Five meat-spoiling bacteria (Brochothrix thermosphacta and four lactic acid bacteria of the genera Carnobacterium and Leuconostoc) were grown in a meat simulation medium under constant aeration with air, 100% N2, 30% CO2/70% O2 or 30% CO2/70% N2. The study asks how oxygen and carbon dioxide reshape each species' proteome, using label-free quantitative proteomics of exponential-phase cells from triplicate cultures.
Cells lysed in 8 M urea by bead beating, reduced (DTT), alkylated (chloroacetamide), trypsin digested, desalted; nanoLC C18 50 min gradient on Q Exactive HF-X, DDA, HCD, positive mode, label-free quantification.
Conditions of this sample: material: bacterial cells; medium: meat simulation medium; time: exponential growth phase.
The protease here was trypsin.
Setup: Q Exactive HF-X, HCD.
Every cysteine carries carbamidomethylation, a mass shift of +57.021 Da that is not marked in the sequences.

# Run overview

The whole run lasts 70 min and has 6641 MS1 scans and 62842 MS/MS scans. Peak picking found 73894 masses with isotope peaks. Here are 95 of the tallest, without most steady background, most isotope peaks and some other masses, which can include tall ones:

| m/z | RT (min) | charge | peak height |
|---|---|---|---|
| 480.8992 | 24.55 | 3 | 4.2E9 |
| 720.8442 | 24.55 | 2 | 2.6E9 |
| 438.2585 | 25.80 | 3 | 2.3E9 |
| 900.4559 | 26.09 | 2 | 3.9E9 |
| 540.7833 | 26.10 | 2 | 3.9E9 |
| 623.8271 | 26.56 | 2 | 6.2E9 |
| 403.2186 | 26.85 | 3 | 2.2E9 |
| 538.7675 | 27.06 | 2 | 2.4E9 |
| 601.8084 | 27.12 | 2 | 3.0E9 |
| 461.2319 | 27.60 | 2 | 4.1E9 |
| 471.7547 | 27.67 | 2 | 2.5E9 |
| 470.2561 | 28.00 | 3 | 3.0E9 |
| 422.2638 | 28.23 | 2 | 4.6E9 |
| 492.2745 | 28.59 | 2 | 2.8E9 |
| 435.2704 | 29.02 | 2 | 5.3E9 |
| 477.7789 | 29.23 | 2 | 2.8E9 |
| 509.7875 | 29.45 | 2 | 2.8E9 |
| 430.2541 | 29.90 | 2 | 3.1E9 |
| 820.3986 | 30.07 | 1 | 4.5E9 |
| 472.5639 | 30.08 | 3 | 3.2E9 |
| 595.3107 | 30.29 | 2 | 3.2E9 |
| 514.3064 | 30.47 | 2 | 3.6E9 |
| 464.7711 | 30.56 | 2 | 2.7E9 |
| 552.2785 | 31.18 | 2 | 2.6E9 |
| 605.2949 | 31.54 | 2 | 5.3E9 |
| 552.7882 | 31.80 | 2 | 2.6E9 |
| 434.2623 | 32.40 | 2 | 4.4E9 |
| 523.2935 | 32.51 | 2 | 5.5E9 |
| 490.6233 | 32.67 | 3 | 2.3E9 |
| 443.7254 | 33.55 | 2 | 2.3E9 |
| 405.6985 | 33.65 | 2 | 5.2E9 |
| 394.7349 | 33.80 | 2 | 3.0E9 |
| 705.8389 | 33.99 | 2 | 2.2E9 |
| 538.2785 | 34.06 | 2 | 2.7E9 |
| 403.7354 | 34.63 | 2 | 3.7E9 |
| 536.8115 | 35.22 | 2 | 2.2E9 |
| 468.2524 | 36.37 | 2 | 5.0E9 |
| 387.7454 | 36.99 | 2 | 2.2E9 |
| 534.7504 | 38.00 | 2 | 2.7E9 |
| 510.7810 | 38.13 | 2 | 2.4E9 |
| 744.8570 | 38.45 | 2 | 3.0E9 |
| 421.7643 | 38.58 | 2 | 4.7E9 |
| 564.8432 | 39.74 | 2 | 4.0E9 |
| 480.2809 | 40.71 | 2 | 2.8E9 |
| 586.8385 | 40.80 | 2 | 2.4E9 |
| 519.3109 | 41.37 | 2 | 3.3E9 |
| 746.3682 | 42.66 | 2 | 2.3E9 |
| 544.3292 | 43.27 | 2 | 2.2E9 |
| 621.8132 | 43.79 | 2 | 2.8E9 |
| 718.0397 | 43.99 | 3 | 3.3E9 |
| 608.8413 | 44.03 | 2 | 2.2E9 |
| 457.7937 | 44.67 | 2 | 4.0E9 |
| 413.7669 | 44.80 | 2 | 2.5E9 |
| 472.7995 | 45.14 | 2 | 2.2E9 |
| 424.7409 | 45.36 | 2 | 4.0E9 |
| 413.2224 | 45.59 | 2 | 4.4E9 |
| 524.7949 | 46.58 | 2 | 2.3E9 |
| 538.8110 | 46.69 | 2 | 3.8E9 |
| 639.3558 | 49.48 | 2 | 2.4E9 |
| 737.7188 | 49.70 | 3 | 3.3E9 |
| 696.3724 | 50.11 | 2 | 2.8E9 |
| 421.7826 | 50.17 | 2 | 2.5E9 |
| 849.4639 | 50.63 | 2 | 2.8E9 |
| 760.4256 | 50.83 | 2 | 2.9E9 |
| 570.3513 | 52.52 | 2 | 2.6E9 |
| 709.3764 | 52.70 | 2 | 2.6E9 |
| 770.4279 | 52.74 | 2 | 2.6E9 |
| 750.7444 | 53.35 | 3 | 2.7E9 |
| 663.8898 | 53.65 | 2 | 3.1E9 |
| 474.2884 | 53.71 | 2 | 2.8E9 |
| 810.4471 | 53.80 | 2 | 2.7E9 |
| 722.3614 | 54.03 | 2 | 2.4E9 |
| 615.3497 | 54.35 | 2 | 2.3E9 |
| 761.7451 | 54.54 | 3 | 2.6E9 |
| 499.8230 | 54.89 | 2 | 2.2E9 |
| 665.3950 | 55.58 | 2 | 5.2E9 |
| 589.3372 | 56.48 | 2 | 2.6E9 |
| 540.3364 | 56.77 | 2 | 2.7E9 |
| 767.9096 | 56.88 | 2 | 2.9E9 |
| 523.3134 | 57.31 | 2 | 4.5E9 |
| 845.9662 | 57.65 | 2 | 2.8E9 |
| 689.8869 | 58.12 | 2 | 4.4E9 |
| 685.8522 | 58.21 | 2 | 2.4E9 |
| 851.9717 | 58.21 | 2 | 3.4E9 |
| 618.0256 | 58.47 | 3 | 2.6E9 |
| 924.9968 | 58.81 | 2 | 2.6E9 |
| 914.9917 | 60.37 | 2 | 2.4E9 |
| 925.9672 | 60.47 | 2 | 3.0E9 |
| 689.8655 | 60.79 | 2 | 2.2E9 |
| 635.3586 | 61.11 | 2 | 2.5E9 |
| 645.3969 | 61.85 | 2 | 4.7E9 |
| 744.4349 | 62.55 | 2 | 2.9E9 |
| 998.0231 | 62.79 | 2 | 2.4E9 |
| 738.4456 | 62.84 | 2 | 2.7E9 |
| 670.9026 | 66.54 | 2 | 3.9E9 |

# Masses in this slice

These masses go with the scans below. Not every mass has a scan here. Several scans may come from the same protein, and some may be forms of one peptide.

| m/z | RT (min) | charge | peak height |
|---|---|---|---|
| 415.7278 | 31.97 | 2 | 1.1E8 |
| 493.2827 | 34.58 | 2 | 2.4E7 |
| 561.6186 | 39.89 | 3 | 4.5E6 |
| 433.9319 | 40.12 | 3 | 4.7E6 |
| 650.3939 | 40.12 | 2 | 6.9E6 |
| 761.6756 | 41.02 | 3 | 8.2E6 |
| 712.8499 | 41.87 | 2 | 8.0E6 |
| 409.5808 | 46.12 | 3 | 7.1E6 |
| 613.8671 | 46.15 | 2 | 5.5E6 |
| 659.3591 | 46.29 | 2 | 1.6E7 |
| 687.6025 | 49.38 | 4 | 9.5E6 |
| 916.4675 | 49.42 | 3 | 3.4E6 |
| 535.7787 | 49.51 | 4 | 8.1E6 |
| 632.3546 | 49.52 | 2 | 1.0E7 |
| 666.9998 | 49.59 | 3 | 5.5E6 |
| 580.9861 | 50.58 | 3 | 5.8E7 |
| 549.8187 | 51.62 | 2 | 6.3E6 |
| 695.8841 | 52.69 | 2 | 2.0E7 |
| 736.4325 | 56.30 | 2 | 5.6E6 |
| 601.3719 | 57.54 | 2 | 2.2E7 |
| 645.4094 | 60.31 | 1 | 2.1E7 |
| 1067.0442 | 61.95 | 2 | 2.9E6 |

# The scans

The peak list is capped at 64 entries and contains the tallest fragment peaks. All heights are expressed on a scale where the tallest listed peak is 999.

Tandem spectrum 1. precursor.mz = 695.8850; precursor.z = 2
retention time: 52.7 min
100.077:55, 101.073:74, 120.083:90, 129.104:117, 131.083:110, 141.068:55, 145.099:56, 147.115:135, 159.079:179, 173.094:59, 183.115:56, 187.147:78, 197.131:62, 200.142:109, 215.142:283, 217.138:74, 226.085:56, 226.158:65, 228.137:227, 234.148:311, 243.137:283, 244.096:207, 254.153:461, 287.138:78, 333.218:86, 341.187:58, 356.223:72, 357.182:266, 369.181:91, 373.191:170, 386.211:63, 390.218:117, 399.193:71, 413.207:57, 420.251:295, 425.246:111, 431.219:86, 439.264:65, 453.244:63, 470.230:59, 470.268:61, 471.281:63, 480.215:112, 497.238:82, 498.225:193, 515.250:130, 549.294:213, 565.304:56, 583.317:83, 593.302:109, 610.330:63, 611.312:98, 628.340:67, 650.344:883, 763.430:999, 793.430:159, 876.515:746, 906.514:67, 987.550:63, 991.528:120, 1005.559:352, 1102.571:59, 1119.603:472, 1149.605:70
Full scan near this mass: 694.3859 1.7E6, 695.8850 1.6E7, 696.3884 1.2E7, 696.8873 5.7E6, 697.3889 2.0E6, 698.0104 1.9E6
Assignments:
147.115 y1
234.148 y2
333.218 y3
420.251 y4
549.294 y5
650.344 y6
763.430 y7
876.515 y8
1005.559 y9
1119.603 y10
159.079 b2
386.211 b4
515.250 b5
628.340 b6
129.104 y1-H2O
987.550 y9-H2O
1102.571 y10-NH3
141.068 b2-H2O
254.153 b3-H2O
369.181 b4-NH3
497.238 b5-H2O
498.225 b5-NH3
610.330 b6-H2O
611.312 b6-NH3
131.083 a2
187.147 int TL-CO
197.131 int TL-H2O
200.142 int LN-CO
215.142 int TL
226.085 int NE-H2O
228.137 int LN
243.137 int EL
244.096 int NE
356.223 int ELI
357.182 int LNE
431.219 int ITES
470.268 int LNEL
Proposed peptide: GTLNELITESVSK
Match confidence: almost certain, 99%

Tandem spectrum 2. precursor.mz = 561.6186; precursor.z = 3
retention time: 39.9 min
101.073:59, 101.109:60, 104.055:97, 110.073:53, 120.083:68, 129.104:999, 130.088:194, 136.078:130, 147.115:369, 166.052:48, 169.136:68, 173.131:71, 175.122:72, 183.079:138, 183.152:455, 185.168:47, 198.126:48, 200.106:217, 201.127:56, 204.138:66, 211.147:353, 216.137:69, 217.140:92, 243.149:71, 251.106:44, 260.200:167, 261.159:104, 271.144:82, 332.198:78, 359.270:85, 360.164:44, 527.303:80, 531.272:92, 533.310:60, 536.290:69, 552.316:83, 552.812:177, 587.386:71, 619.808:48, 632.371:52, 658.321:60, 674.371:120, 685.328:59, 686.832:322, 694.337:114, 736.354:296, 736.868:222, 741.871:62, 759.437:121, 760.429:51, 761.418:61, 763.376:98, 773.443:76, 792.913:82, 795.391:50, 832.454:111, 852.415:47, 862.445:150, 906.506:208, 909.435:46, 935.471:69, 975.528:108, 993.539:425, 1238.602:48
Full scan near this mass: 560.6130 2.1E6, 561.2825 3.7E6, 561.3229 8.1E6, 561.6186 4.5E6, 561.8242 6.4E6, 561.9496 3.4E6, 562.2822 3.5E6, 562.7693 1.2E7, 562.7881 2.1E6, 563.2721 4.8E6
Assignments:
147.115 y1
632.371 y5
761.418 y6
832.454 y7
1238.602 y10
619.808 y10(2+)
685.328 y11(2+)
741.871 y12(2+)
200.106 b2
129.104 y1-H2O
130.088 y1-NH3
183.079 b2-NH3
101.073 imm Q
101.109 imm K
104.055 imm M
136.078 imm Y
Proposed peptide: AQLMDYQAEVEKEK picked at isotope +1
Match confidence: almost certain, 99%

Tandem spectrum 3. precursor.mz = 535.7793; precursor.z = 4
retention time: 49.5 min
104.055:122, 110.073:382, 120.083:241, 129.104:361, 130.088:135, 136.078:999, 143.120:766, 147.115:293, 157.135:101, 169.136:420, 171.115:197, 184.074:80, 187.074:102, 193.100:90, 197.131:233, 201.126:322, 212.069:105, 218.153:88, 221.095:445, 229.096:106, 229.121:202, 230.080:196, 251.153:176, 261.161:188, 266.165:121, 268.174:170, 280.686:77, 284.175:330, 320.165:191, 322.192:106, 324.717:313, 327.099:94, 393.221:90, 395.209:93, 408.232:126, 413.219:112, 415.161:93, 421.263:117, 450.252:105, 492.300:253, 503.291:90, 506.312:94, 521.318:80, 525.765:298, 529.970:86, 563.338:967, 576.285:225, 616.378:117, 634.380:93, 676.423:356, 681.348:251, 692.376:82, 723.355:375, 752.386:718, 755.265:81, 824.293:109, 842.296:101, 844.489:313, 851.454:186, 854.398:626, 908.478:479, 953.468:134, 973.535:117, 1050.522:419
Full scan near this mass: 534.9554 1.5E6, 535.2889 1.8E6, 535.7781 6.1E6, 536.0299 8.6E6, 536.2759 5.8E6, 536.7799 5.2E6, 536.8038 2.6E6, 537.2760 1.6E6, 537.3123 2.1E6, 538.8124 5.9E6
Assignments:
147.115 y1
284.175 y2
413.219 y3
576.285 y4
723.355 y5
854.398 y6
953.468 y7
1050.522 y8
525.765 y8(2+)
171.115 b2
421.263 b4
492.300 b5
563.338 b6
676.423 b7
129.104 y1-H2O
130.088 y1-NH3
266.165 y2-H2O
395.209 y3-H2O
143.120 a2
169.136 int PV-CO
187.074 int AD
197.131 int PV
229.096 int NN
230.080 int DN
251.153 int LH
322.192 int LHA
415.161 int ADNN
104.055 imm M
110.073 imm H
120.083 imm F
136.078 imm Y
Proposed peptide: GLLHAAIADNNPVMFYEHK
Match confidence: almost certain, 99%
Probable co-eluting peptide: YGVACLFNK [z=2] - b2 221.095, y2 261.161, b3 320.165, y3 408.232, y4 521.318, y5 681.348, y6 752.386, y7 851.454, y8 908.478

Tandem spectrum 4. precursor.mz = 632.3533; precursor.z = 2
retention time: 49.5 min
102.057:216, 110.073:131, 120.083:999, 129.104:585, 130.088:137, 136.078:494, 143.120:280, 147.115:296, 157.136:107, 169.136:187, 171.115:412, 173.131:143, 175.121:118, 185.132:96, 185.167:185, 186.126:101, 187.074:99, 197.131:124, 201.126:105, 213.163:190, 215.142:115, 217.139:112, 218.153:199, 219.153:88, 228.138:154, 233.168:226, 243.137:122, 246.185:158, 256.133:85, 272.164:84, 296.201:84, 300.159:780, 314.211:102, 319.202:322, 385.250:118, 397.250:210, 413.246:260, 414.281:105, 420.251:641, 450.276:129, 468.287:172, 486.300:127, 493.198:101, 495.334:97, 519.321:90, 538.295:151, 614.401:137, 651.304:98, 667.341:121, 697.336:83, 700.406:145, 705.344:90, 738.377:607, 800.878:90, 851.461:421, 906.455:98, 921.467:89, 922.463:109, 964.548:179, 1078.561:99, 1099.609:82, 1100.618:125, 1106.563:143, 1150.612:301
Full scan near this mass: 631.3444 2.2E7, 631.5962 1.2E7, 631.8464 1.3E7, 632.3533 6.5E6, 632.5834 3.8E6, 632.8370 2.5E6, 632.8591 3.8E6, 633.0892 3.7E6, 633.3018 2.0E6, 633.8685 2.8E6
Assignments:
147.115 y1
246.185 y2
538.295 y4
667.341 y5
738.377 y6
851.461 y7
964.548 y8
1150.612 y10
171.115 b2
300.159 b3
413.246 b4
129.104 y1-H2O
130.088 y1-NH3
143.120 a2
272.164 a3
385.250 a4
493.198 int AEYE
102.057 imm E
136.078 imm Y
Proposed peptide: IGELIAEYEVK
Match confidence: almost certain, 99%

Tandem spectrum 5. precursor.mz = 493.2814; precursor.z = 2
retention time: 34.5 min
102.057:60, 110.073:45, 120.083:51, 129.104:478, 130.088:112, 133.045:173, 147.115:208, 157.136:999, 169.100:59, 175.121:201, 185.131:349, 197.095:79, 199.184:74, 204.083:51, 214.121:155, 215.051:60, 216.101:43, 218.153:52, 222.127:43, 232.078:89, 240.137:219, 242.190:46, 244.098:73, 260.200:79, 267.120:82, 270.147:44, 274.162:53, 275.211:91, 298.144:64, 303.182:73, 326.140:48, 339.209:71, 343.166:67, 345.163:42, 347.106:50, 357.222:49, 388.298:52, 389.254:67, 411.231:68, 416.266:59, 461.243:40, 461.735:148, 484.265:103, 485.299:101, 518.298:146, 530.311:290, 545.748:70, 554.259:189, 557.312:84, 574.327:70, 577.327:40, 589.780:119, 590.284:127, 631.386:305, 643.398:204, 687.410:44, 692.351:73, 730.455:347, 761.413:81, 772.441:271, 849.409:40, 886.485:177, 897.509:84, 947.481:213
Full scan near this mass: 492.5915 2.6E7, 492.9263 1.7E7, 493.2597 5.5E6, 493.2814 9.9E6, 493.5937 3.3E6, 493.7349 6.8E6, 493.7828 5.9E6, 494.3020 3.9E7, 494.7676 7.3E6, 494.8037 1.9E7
Assignments:
175.121 y1
303.182 y2
416.266 y3
530.311 y4
643.398 y5
772.441 y6
886.485 y7
214.121 b2
343.166 b3
197.095 b2-NH3
326.140 b3-NH3
102.057 imm E
Proposed peptide: VNELNIQR
Match confidence: almost certain, 99%

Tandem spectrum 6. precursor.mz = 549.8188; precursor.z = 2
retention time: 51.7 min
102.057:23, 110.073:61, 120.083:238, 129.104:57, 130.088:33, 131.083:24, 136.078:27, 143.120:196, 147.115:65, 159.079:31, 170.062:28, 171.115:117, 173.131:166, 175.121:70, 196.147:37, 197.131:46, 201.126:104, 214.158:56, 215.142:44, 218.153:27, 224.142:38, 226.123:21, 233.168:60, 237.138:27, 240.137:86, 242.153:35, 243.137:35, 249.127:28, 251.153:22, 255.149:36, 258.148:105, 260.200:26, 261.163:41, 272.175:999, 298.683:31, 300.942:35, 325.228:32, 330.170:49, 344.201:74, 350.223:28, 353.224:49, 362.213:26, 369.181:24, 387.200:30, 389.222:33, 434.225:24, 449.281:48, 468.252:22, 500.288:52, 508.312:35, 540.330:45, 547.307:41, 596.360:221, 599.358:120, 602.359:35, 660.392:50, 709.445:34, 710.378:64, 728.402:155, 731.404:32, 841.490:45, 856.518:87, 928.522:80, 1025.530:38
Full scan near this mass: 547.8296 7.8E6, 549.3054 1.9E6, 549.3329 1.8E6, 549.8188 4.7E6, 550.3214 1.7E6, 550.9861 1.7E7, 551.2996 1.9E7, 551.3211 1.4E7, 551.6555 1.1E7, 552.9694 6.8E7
Assignments:
175.121 y1
272.175 y2
387.200 y3
500.288 y4
599.358 y5
728.402 y6
841.490 y7
928.522 y8
171.115 b2
258.148 b3
255.149 y2-NH3
240.137 b3-H2O
353.224 b4-H2O
143.120 a2
173.131 int LS-CO
201.126 int LS
215.142 int LE-CO
243.137 int LE
330.170 int SLE
102.057 imm E
Proposed peptide: GLSLEVIDPR
Match confidence: almost certain, 98%

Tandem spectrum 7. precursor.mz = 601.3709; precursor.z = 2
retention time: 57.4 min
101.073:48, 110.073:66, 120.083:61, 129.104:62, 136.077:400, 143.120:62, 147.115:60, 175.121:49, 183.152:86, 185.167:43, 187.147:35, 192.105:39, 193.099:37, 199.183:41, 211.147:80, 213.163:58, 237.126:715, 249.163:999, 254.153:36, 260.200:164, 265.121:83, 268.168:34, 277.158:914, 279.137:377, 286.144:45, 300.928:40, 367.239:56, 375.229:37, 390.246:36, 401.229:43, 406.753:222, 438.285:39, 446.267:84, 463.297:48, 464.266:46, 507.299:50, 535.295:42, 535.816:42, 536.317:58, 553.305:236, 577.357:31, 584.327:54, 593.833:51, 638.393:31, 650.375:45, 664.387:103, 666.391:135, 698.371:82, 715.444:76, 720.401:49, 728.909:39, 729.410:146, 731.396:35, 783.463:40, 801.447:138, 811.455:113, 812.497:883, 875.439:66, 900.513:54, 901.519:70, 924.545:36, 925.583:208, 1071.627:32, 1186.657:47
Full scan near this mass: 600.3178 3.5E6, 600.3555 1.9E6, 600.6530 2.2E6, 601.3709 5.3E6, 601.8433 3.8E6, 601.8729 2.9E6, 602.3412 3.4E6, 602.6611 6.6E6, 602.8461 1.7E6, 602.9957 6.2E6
Assignments:
147.115 y1
260.200 y2
375.229 y3
446.267 y4
715.444 y7
812.497 y8
406.753 y8(2+)
925.583 y9
463.297 y9(2+)
277.158 b2
390.246 b3
129.104 y1-H2O
249.163 a2
183.152 int IP-CO
211.147 int IP
268.168 int PLG
286.144 int VAD
367.239 int PLGV
553.305 int PLGVAD
136.077 imm Y
Proposed peptide: YIIPLGVADIK
Match confidence: almost certain, 99%

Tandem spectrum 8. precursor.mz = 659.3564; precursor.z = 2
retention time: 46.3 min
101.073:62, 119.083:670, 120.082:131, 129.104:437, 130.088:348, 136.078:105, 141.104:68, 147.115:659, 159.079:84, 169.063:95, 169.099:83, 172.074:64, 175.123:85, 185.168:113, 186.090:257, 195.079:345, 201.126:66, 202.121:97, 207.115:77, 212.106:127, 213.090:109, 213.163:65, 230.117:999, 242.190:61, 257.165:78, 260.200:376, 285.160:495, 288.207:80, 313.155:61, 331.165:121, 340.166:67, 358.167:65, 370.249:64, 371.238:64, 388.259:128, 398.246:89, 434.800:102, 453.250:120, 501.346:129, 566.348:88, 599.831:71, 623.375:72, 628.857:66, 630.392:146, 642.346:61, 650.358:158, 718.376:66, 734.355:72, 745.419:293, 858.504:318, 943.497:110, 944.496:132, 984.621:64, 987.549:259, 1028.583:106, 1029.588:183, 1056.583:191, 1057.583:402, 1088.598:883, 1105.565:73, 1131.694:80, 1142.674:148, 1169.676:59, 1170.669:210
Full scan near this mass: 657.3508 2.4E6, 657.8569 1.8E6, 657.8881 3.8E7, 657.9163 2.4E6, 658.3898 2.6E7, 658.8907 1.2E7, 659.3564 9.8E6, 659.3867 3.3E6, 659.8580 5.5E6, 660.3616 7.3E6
Assignments:
147.115 y1
260.200 y2
388.259 y3
501.346 y4
630.392 y5
745.419 y6
858.504 y7
987.549 y8
1088.598 y9
230.117 b2
331.165 b3
129.104 y1-H2O
130.088 y1-NH3
242.190 y2-H2O
370.249 y3-H2O
371.238 y3-NH3
599.831 y10-H2O(2+)
212.106 b2-H2O
213.090 b2-NH3
313.155 b3-H2O
202.121 a2
650.358 parent-H2O(2+)
358.167 int ELD
101.073 imm Q
Proposed peptide: TQTELDELQLK
Match confidence: almost certain, 99%

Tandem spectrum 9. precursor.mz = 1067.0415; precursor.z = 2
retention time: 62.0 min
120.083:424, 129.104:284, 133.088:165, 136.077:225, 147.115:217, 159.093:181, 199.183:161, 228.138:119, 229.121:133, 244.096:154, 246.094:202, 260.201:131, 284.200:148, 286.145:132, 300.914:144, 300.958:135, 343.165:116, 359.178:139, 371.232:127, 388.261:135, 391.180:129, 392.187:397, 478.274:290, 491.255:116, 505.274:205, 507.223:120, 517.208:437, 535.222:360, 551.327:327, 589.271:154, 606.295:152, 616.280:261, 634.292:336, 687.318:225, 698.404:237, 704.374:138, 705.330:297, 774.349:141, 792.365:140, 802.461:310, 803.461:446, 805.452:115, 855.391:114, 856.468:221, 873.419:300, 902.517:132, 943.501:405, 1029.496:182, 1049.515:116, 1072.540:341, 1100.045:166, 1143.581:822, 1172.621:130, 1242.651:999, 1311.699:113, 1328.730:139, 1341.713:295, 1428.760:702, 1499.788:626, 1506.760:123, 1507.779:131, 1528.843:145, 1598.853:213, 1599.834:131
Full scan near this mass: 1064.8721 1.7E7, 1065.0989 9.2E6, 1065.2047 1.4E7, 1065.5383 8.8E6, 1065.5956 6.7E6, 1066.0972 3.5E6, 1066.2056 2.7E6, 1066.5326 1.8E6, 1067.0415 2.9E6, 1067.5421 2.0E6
Assignments:
147.115 y1
260.201 y2
388.261 y3
551.327 y4
856.468 y7
943.501 y8
1072.540 y9
1143.581 y10
1242.651 y11
1341.713 y12
1428.760 y13
1499.788 y14
1598.853 y15
535.222 b6
634.292 b7
705.330 b8
792.365 b9
129.104 y1-H2O
371.232 y3-NH3
517.208 b6-H2O
616.280 b7-H2O
687.318 b8-H2O
774.349 b9-H2O
873.419 b10-H2O
507.223 a6
606.295 a7
229.121 int EV
244.096 int GGE
286.145 int GEV
343.165 int GGEV
120.083 imm F
136.077 imm Y
Proposed peptide: SGFGGEVASVVAESSAFYQLK
Match confidence: almost certain, 99%

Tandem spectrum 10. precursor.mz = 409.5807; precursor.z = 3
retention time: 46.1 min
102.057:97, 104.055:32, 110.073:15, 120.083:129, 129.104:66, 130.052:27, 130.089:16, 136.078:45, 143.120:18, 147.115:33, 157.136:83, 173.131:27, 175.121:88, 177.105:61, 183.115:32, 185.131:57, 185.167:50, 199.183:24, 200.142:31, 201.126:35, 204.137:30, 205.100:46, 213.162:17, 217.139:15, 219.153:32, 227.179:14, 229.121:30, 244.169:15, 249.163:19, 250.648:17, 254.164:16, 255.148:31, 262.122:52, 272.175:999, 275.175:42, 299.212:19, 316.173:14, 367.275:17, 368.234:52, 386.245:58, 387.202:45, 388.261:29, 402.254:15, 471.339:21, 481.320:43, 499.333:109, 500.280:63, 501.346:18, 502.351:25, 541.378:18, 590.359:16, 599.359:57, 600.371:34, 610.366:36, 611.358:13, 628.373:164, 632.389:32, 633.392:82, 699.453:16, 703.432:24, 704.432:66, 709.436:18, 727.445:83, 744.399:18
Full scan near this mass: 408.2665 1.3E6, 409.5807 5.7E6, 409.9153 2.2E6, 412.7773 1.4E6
Against scan 6, this peptide measures about 128.10 Da heavier. Shared peaks include scan 6's y1, y2, y3 and y5. Moved by the same mass: that scan's b2 to 299.212 (b3 here), b3 to 386.245 (b4 here).
Assignments:
175.121 y1
272.175 y2
387.202 y3
250.648 y4(2+)
599.359 y5
299.212 b3
386.245 b4
499.333 b5
628.373 b6
727.445 b7
254.164 y2-H2O
255.148 y2-NH3
368.234 b4-H2O
481.320 b5-H2O
610.366 b6-H2O
709.436 b7-H2O
471.339 a5
699.453 a7
173.131 int LS-CO
183.115 int LS-H2O
185.167 int VI-CO
201.126 int LS
213.162 int VI
229.121 int EV
102.057 imm E
Proposed peptide: KGLSLEVIDPR
Match confidence: almost certain, 99%
Probable co-eluting peptide: LAMLLAGK [z=2] - y1 147.115, b2 185.131, y2 204.137, y3 275.175, b3 316.173, y4 388.261, y5 501.346, y6 632.389

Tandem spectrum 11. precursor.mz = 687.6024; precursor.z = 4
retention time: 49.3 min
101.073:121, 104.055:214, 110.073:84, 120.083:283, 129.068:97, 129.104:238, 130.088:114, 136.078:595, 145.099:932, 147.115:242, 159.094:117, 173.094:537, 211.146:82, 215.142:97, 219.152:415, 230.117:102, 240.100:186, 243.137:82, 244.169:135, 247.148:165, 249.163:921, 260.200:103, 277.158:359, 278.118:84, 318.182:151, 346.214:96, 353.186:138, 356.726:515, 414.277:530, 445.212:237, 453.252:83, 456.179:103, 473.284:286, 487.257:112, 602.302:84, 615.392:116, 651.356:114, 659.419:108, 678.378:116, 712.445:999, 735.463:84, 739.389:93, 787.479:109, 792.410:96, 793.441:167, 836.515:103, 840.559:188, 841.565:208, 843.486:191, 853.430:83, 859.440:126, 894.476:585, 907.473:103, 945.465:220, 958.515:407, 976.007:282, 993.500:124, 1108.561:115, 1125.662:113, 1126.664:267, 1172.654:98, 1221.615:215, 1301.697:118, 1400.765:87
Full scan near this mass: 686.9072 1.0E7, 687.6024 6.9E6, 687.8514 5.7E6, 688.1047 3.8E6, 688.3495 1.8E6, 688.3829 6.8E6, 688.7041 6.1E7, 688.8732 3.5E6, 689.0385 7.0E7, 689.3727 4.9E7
Assignments:
147.115 y1
260.200 y2
414.277 y4
735.463 y7
836.515 y8
739.389 y21(3+)
173.094 b2
230.117 b3
129.104 y1-H2O
130.088 y1-NH3
145.099 a2
101.073 imm Q
110.073 imm H
159.094 imm W
Proposed peptide: TAGGSGTGAAAQHSQSLENWTAHIPGLK
Match confidence: highly likely, 90%

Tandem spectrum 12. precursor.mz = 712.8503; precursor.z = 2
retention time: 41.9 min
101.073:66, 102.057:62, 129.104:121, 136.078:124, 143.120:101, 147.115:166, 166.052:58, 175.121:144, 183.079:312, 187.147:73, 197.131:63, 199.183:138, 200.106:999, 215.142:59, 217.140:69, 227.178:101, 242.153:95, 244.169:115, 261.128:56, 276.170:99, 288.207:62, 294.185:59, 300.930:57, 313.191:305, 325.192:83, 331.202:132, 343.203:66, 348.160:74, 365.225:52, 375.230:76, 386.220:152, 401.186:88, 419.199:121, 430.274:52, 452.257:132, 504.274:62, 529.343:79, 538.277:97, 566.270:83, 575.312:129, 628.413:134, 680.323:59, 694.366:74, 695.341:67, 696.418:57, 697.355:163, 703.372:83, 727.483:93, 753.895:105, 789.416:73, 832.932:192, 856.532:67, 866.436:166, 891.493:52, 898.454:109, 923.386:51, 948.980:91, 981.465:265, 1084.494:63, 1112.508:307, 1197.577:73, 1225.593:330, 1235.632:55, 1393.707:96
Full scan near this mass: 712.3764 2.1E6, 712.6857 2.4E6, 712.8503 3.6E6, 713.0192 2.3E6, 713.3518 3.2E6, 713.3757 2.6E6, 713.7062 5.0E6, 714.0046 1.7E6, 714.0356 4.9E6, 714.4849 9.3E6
Assignments:
147.115 y1
375.230 y3
504.274 y4
575.312 y5
703.372 y6
866.436 y7
981.465 y8
1112.508 y9
1225.593 y10
200.106 b2
313.191 b3
129.104 y1-H2O
183.079 b2-NH3
242.153 int QL
101.073 imm Q
102.057 imm E
136.078 imm Y
Proposed peptide: AQLMDYQAEVEK
Match confidence: almost certain, 99%
Probable co-eluting peptide: YYHECGLNNEEVVVVSPK [z=3] - y2 244.169, y3 331.202, y4 430.274, y5 529.343, y6 628.413, y7 727.483, b7 923.386

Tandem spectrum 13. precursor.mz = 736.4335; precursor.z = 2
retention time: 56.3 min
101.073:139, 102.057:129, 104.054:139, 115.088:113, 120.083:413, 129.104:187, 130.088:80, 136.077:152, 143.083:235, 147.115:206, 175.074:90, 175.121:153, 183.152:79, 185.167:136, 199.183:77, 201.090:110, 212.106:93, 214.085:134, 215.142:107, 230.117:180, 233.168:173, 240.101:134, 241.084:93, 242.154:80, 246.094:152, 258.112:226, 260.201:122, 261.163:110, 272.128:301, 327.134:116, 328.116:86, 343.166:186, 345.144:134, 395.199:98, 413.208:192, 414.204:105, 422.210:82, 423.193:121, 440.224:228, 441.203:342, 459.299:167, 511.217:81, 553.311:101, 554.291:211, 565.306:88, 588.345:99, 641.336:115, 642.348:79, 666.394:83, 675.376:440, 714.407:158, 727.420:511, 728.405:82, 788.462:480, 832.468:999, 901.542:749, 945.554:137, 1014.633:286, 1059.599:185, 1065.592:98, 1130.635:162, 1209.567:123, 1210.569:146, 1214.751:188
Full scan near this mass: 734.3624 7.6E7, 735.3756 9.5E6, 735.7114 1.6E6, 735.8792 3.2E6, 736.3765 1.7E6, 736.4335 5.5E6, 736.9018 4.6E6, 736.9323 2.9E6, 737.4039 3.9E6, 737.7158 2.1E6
Assignments:
147.115 y1
260.201 y2
459.299 y4
588.345 y5
675.376 y6
788.462 y7
901.542 y8
1014.633 y9
1214.751 y11
258.112 b2
345.144 b3
129.104 y1-H2O
130.088 y1-NH3
240.101 b2-H2O
241.084 b2-NH3
327.134 b3-H2O
328.116 b3-NH3
440.224 b4-H2O
441.203 b4-NH3
553.311 b5-H2O
554.291 b5-NH3
666.394 b6-H2O
101.073 a1
230.117 a2
727.420 parent-H2O(2+)
201.090 int EA
242.154 int QL
102.057 imm E
Proposed peptide: QESLLLLSEAQLK
Match confidence: almost certain, 99%
Probable co-eluting peptide: AAEAANLPGLGDVFK [z=2] - b2 143.083, b3 272.128, b4 343.166, b5 414.204, y5 565.306, b7 641.336, y8 832.468, y9 945.554, y10 1059.599, y11 1130.635

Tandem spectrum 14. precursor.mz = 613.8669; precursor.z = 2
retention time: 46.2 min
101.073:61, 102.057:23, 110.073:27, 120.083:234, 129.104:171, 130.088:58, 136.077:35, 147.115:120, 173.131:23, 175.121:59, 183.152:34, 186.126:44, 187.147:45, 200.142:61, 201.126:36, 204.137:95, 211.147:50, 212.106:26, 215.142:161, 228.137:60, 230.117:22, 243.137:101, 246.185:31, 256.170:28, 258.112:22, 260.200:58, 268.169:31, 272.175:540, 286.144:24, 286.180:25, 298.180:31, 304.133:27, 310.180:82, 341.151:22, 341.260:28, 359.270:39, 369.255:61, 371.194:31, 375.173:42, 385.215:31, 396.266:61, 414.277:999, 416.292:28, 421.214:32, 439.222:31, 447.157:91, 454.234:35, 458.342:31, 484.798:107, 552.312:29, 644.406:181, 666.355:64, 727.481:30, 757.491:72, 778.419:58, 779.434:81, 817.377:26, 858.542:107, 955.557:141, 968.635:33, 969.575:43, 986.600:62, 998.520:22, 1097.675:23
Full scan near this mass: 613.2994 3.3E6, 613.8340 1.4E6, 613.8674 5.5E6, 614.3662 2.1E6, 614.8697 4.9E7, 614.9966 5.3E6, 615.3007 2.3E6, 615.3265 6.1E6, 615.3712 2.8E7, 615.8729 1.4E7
Assignments:
175.121 y1
272.175 y2
186.126 b2
955.557 b9
Proposed peptide: KGLSLEVIDPR
Match confidence: highly likely, 90%

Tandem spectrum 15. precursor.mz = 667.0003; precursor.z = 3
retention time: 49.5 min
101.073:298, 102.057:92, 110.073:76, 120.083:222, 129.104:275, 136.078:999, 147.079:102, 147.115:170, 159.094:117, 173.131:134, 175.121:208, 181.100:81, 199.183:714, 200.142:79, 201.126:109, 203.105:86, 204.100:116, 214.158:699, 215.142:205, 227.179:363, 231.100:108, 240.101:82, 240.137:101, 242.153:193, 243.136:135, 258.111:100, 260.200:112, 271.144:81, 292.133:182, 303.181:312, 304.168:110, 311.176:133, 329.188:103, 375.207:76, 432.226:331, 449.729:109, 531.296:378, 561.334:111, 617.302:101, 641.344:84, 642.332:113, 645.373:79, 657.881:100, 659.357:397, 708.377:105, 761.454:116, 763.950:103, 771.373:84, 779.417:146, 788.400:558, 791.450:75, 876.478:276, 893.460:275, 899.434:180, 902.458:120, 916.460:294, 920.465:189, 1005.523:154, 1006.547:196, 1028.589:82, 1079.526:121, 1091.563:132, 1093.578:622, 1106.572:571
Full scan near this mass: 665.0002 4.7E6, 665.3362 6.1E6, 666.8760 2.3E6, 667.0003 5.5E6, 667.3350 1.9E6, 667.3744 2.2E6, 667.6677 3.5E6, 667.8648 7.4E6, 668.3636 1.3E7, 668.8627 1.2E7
Assignments:
175.121 y1
303.181 y2
432.226 y3
531.296 y4
659.357 y5
788.400 y6
916.460 y7
1079.526 y8
920.465 b7
641.344 y5-H2O
642.332 y5-NH3
771.373 y6-NH3
899.434 y7-NH3
449.729 y7-H2O(2+)
240.137 b2-H2O
902.458 b7-H2O
102.057 a1
101.073 imm Q
120.083 imm F
136.078 imm Y
159.094 imm W
Proposed peptide: EKEWFSLYQEQVEQR
Match confidence: almost certain, 99%

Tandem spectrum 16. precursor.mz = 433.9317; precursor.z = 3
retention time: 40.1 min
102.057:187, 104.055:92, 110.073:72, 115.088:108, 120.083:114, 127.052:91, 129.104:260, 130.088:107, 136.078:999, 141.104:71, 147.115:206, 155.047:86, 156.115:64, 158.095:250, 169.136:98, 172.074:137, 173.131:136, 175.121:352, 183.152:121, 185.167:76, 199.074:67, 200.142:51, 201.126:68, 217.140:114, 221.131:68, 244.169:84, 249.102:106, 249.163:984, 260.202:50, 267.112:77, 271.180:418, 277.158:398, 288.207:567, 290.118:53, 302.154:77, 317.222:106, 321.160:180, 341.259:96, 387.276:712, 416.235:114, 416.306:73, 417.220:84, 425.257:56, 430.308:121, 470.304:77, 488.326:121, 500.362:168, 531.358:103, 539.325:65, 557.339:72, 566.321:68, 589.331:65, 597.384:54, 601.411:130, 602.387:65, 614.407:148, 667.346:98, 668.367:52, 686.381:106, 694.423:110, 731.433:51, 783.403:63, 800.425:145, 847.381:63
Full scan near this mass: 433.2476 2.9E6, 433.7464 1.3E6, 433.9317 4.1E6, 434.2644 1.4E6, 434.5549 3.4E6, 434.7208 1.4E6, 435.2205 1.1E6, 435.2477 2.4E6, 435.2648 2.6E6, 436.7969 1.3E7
Assignments:
175.121 y1
288.207 y2
387.276 y3
500.362 y4
614.407 y5
341.259 b3
470.304 b4
557.339 b5
686.381 b6
800.425 b7
158.095 y1-NH3
271.180 y2-NH3
597.384 y5-NH3
539.325 b5-H2O
668.367 b6-H2O
783.403 b7-NH3
102.057 imm E
Proposed peptide: KLVESENIVLR
Match confidence: almost certain, 99%
Probable co-eluting peptide: GNYTLGIK [z=2] - y1 147.115, b2 172.074, y2 260.202, y3 317.222, y4 430.308, y5 531.358, y6 694.423

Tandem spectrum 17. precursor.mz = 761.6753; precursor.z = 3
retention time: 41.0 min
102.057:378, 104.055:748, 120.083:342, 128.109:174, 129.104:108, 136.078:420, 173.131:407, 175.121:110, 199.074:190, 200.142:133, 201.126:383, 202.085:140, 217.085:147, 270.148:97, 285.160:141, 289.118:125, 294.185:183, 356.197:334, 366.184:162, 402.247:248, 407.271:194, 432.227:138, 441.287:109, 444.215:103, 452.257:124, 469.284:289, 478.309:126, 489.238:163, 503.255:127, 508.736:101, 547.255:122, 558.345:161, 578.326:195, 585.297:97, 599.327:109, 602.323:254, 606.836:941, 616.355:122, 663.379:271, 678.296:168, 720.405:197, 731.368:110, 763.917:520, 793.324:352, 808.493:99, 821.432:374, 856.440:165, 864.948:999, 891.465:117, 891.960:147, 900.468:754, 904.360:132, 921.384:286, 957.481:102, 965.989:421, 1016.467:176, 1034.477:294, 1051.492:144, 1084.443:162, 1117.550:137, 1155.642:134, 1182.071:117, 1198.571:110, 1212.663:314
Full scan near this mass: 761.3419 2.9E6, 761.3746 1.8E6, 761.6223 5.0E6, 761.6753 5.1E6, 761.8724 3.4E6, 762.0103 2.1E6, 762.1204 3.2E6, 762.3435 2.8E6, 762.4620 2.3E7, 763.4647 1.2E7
Assignments:
175.121 y1
432.227 y3
547.255 y4
678.296 y5
793.324 y6
921.384 y7
1084.443 y8
366.184 b3
1051.492 b9
1198.571 b10
904.360 y7-NH3
1034.477 b9-NH3
356.197 int LQN
102.057 imm E
104.055 imm M
120.083 imm F
136.078 imm Y
Proposed peptide: VHELQNQSDFYQDMDQER picked at isotope +1
Match confidence: almost certain, 99%

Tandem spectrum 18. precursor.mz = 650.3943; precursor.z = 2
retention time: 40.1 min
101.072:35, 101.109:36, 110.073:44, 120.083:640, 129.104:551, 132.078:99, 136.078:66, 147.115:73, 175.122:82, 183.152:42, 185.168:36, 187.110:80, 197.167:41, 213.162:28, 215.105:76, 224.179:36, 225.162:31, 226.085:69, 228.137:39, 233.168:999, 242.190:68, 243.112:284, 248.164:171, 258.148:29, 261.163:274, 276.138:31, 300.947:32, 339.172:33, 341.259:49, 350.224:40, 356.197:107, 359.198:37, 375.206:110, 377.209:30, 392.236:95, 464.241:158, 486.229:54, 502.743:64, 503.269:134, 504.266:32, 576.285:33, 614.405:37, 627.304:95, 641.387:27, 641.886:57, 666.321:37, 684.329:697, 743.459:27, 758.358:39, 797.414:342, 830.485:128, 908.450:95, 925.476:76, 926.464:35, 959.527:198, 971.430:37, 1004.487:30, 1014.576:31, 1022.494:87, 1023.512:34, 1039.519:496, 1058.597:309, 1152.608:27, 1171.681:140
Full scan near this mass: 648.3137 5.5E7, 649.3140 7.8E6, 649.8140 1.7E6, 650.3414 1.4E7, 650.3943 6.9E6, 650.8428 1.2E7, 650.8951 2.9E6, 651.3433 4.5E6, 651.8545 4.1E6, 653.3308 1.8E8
Same neutral mass as scan 16, in a different charge state and at about the same time. Recurring here: that scan's b3, y1 and y5.
Assignments:
175.122 y1
614.405 y5
830.485 y7
959.527 y8
1058.597 y9
1171.681 y10
242.190 b2
341.259 b3
224.179 b2-H2O
225.162 b2-NH3
101.109 a1
641.387 parent-H2O(2+)
641.886 parent-NH3(2+)
Proposed peptide: KLVESENIVLR
Match confidence: highly likely, 90%

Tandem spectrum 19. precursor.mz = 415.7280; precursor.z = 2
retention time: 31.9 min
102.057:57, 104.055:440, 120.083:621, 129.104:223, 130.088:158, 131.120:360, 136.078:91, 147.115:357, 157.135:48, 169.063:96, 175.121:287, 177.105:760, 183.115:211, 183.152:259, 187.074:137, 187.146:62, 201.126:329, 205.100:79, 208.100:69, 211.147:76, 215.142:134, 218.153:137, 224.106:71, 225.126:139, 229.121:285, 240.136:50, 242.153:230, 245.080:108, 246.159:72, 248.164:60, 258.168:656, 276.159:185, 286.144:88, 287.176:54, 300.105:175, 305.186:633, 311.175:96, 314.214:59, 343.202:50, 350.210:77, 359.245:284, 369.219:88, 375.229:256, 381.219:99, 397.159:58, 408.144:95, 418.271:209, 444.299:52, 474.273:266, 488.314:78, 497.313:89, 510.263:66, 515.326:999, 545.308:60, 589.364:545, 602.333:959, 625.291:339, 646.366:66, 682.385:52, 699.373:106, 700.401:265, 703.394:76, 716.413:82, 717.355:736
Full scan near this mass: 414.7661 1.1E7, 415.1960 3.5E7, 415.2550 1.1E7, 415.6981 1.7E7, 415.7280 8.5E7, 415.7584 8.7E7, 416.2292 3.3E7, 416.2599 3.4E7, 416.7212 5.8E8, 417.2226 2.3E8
Assignments:
175.121 y1
474.273 y4
545.308 y5
602.333 y6
717.355 y7
229.121 b2
286.144 b3
201.126 a2
102.057 imm E
Proposed peptide: IDGAGELR
Match confidence: more likely than not, 80%
Lower-ranked matches: anything else - less likely, 20%

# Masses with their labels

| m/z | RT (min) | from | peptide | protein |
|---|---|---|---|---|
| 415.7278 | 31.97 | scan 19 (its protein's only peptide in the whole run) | IDGAGELR (uncertain) | Carbohydrate ABC transporter permease (A0A2R7ZUC3), if the peptide is right (rests on one peptide) |
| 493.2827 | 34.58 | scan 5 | VNELNIQR | Uncharacterized protein (A0AAW9K386) |
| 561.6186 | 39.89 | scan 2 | AQLMDYQAEVEKEK picked at isotope +1 | Uncharacterized protein (A0AAW9K386) |
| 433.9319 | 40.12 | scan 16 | KLVESENIVLR | Uncharacterized protein (A0AAW9K386) |
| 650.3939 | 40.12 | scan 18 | KLVESENIVLR | Uncharacterized protein (A0AAW9K386) |
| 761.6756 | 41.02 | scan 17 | VHELQNQSDFYQDMDQER picked at isotope +1 | Uncharacterized protein (A0AAW9K386) |
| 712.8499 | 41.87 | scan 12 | AQLMDYQAEVEK | Uncharacterized protein (A0AAW9K386) |
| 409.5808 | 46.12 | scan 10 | KGLSLEVIDPR | Alpha-ketoacid dehydrogenase subunit beta (A0AAW9JZJ1) |
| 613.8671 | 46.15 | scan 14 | KGLSLEVIDPR | Alpha-ketoacid dehydrogenase subunit beta (A0AAW9JZJ1) |
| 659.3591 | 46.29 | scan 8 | TQTELDELQLK | Uncharacterized protein (A0AAW9K386) |
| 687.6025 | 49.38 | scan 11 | TAGGSGTGAAAQHSQSLENWTAHIPGLK | Alpha-ketoacid dehydrogenase subunit beta (A0AAW9JZJ1) |
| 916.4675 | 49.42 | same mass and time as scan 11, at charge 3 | TAGGSGTGAAAQHSQSLENWTAHIPGLK | Alpha-ketoacid dehydrogenase subunit beta (A0AAW9JZJ1) |
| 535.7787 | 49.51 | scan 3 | GLLHAAIADNNPVMFYEHK | Alpha-ketoacid dehydrogenase subunit beta (A0AAW9JZJ1) |
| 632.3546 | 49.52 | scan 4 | IGELIAEYEVK | Uncharacterized protein (A0AAW9K386) |
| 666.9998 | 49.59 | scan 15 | EKEWFSLYQEQVEQR | Uncharacterized protein (A0AAW9K386) |
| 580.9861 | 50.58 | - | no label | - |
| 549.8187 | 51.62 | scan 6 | GLSLEVIDPR | Alpha-ketoacid dehydrogenase subunit beta (A0AAW9JZJ1) |
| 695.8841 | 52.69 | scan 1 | GTLNELITESVSK | Uncharacterized protein (A0AAW9K386) |
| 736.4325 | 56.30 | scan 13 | QESLLLLSEAQLK | Uncharacterized protein (A0AAW9K386) |
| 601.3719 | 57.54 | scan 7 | YIIPLGVADIK | Alpha-ketoacid dehydrogenase subunit beta (A0AAW9JZJ1) |
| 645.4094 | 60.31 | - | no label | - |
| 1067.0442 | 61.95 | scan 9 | SGFGGEVASVVAESSAFYQLK | Alpha-ketoacid dehydrogenase subunit beta (A0AAW9JZJ1) |

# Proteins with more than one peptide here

- Scans 1, 2, 4, 5, 8, 12, 13, 15, 16, 17 and 18: 10 peptides of Uncharacterized protein (RAK27_16430, A0AAW9K386). These scans cover residues 35-55, 71-81, 131-144, 197-209, 242-256, 268-296 and 420-430 of its 441 residues.
- Scans 3, 6, 7, 9, 10, 11 and 14: 6 peptides of Alpha-ketoacid dehydrogenase subunit beta (RAK27_09515, A0AAW9JZJ1). These scans cover residues 117-144, 156-174, 188-198, 226-236 and 266-286 of its 332 residues.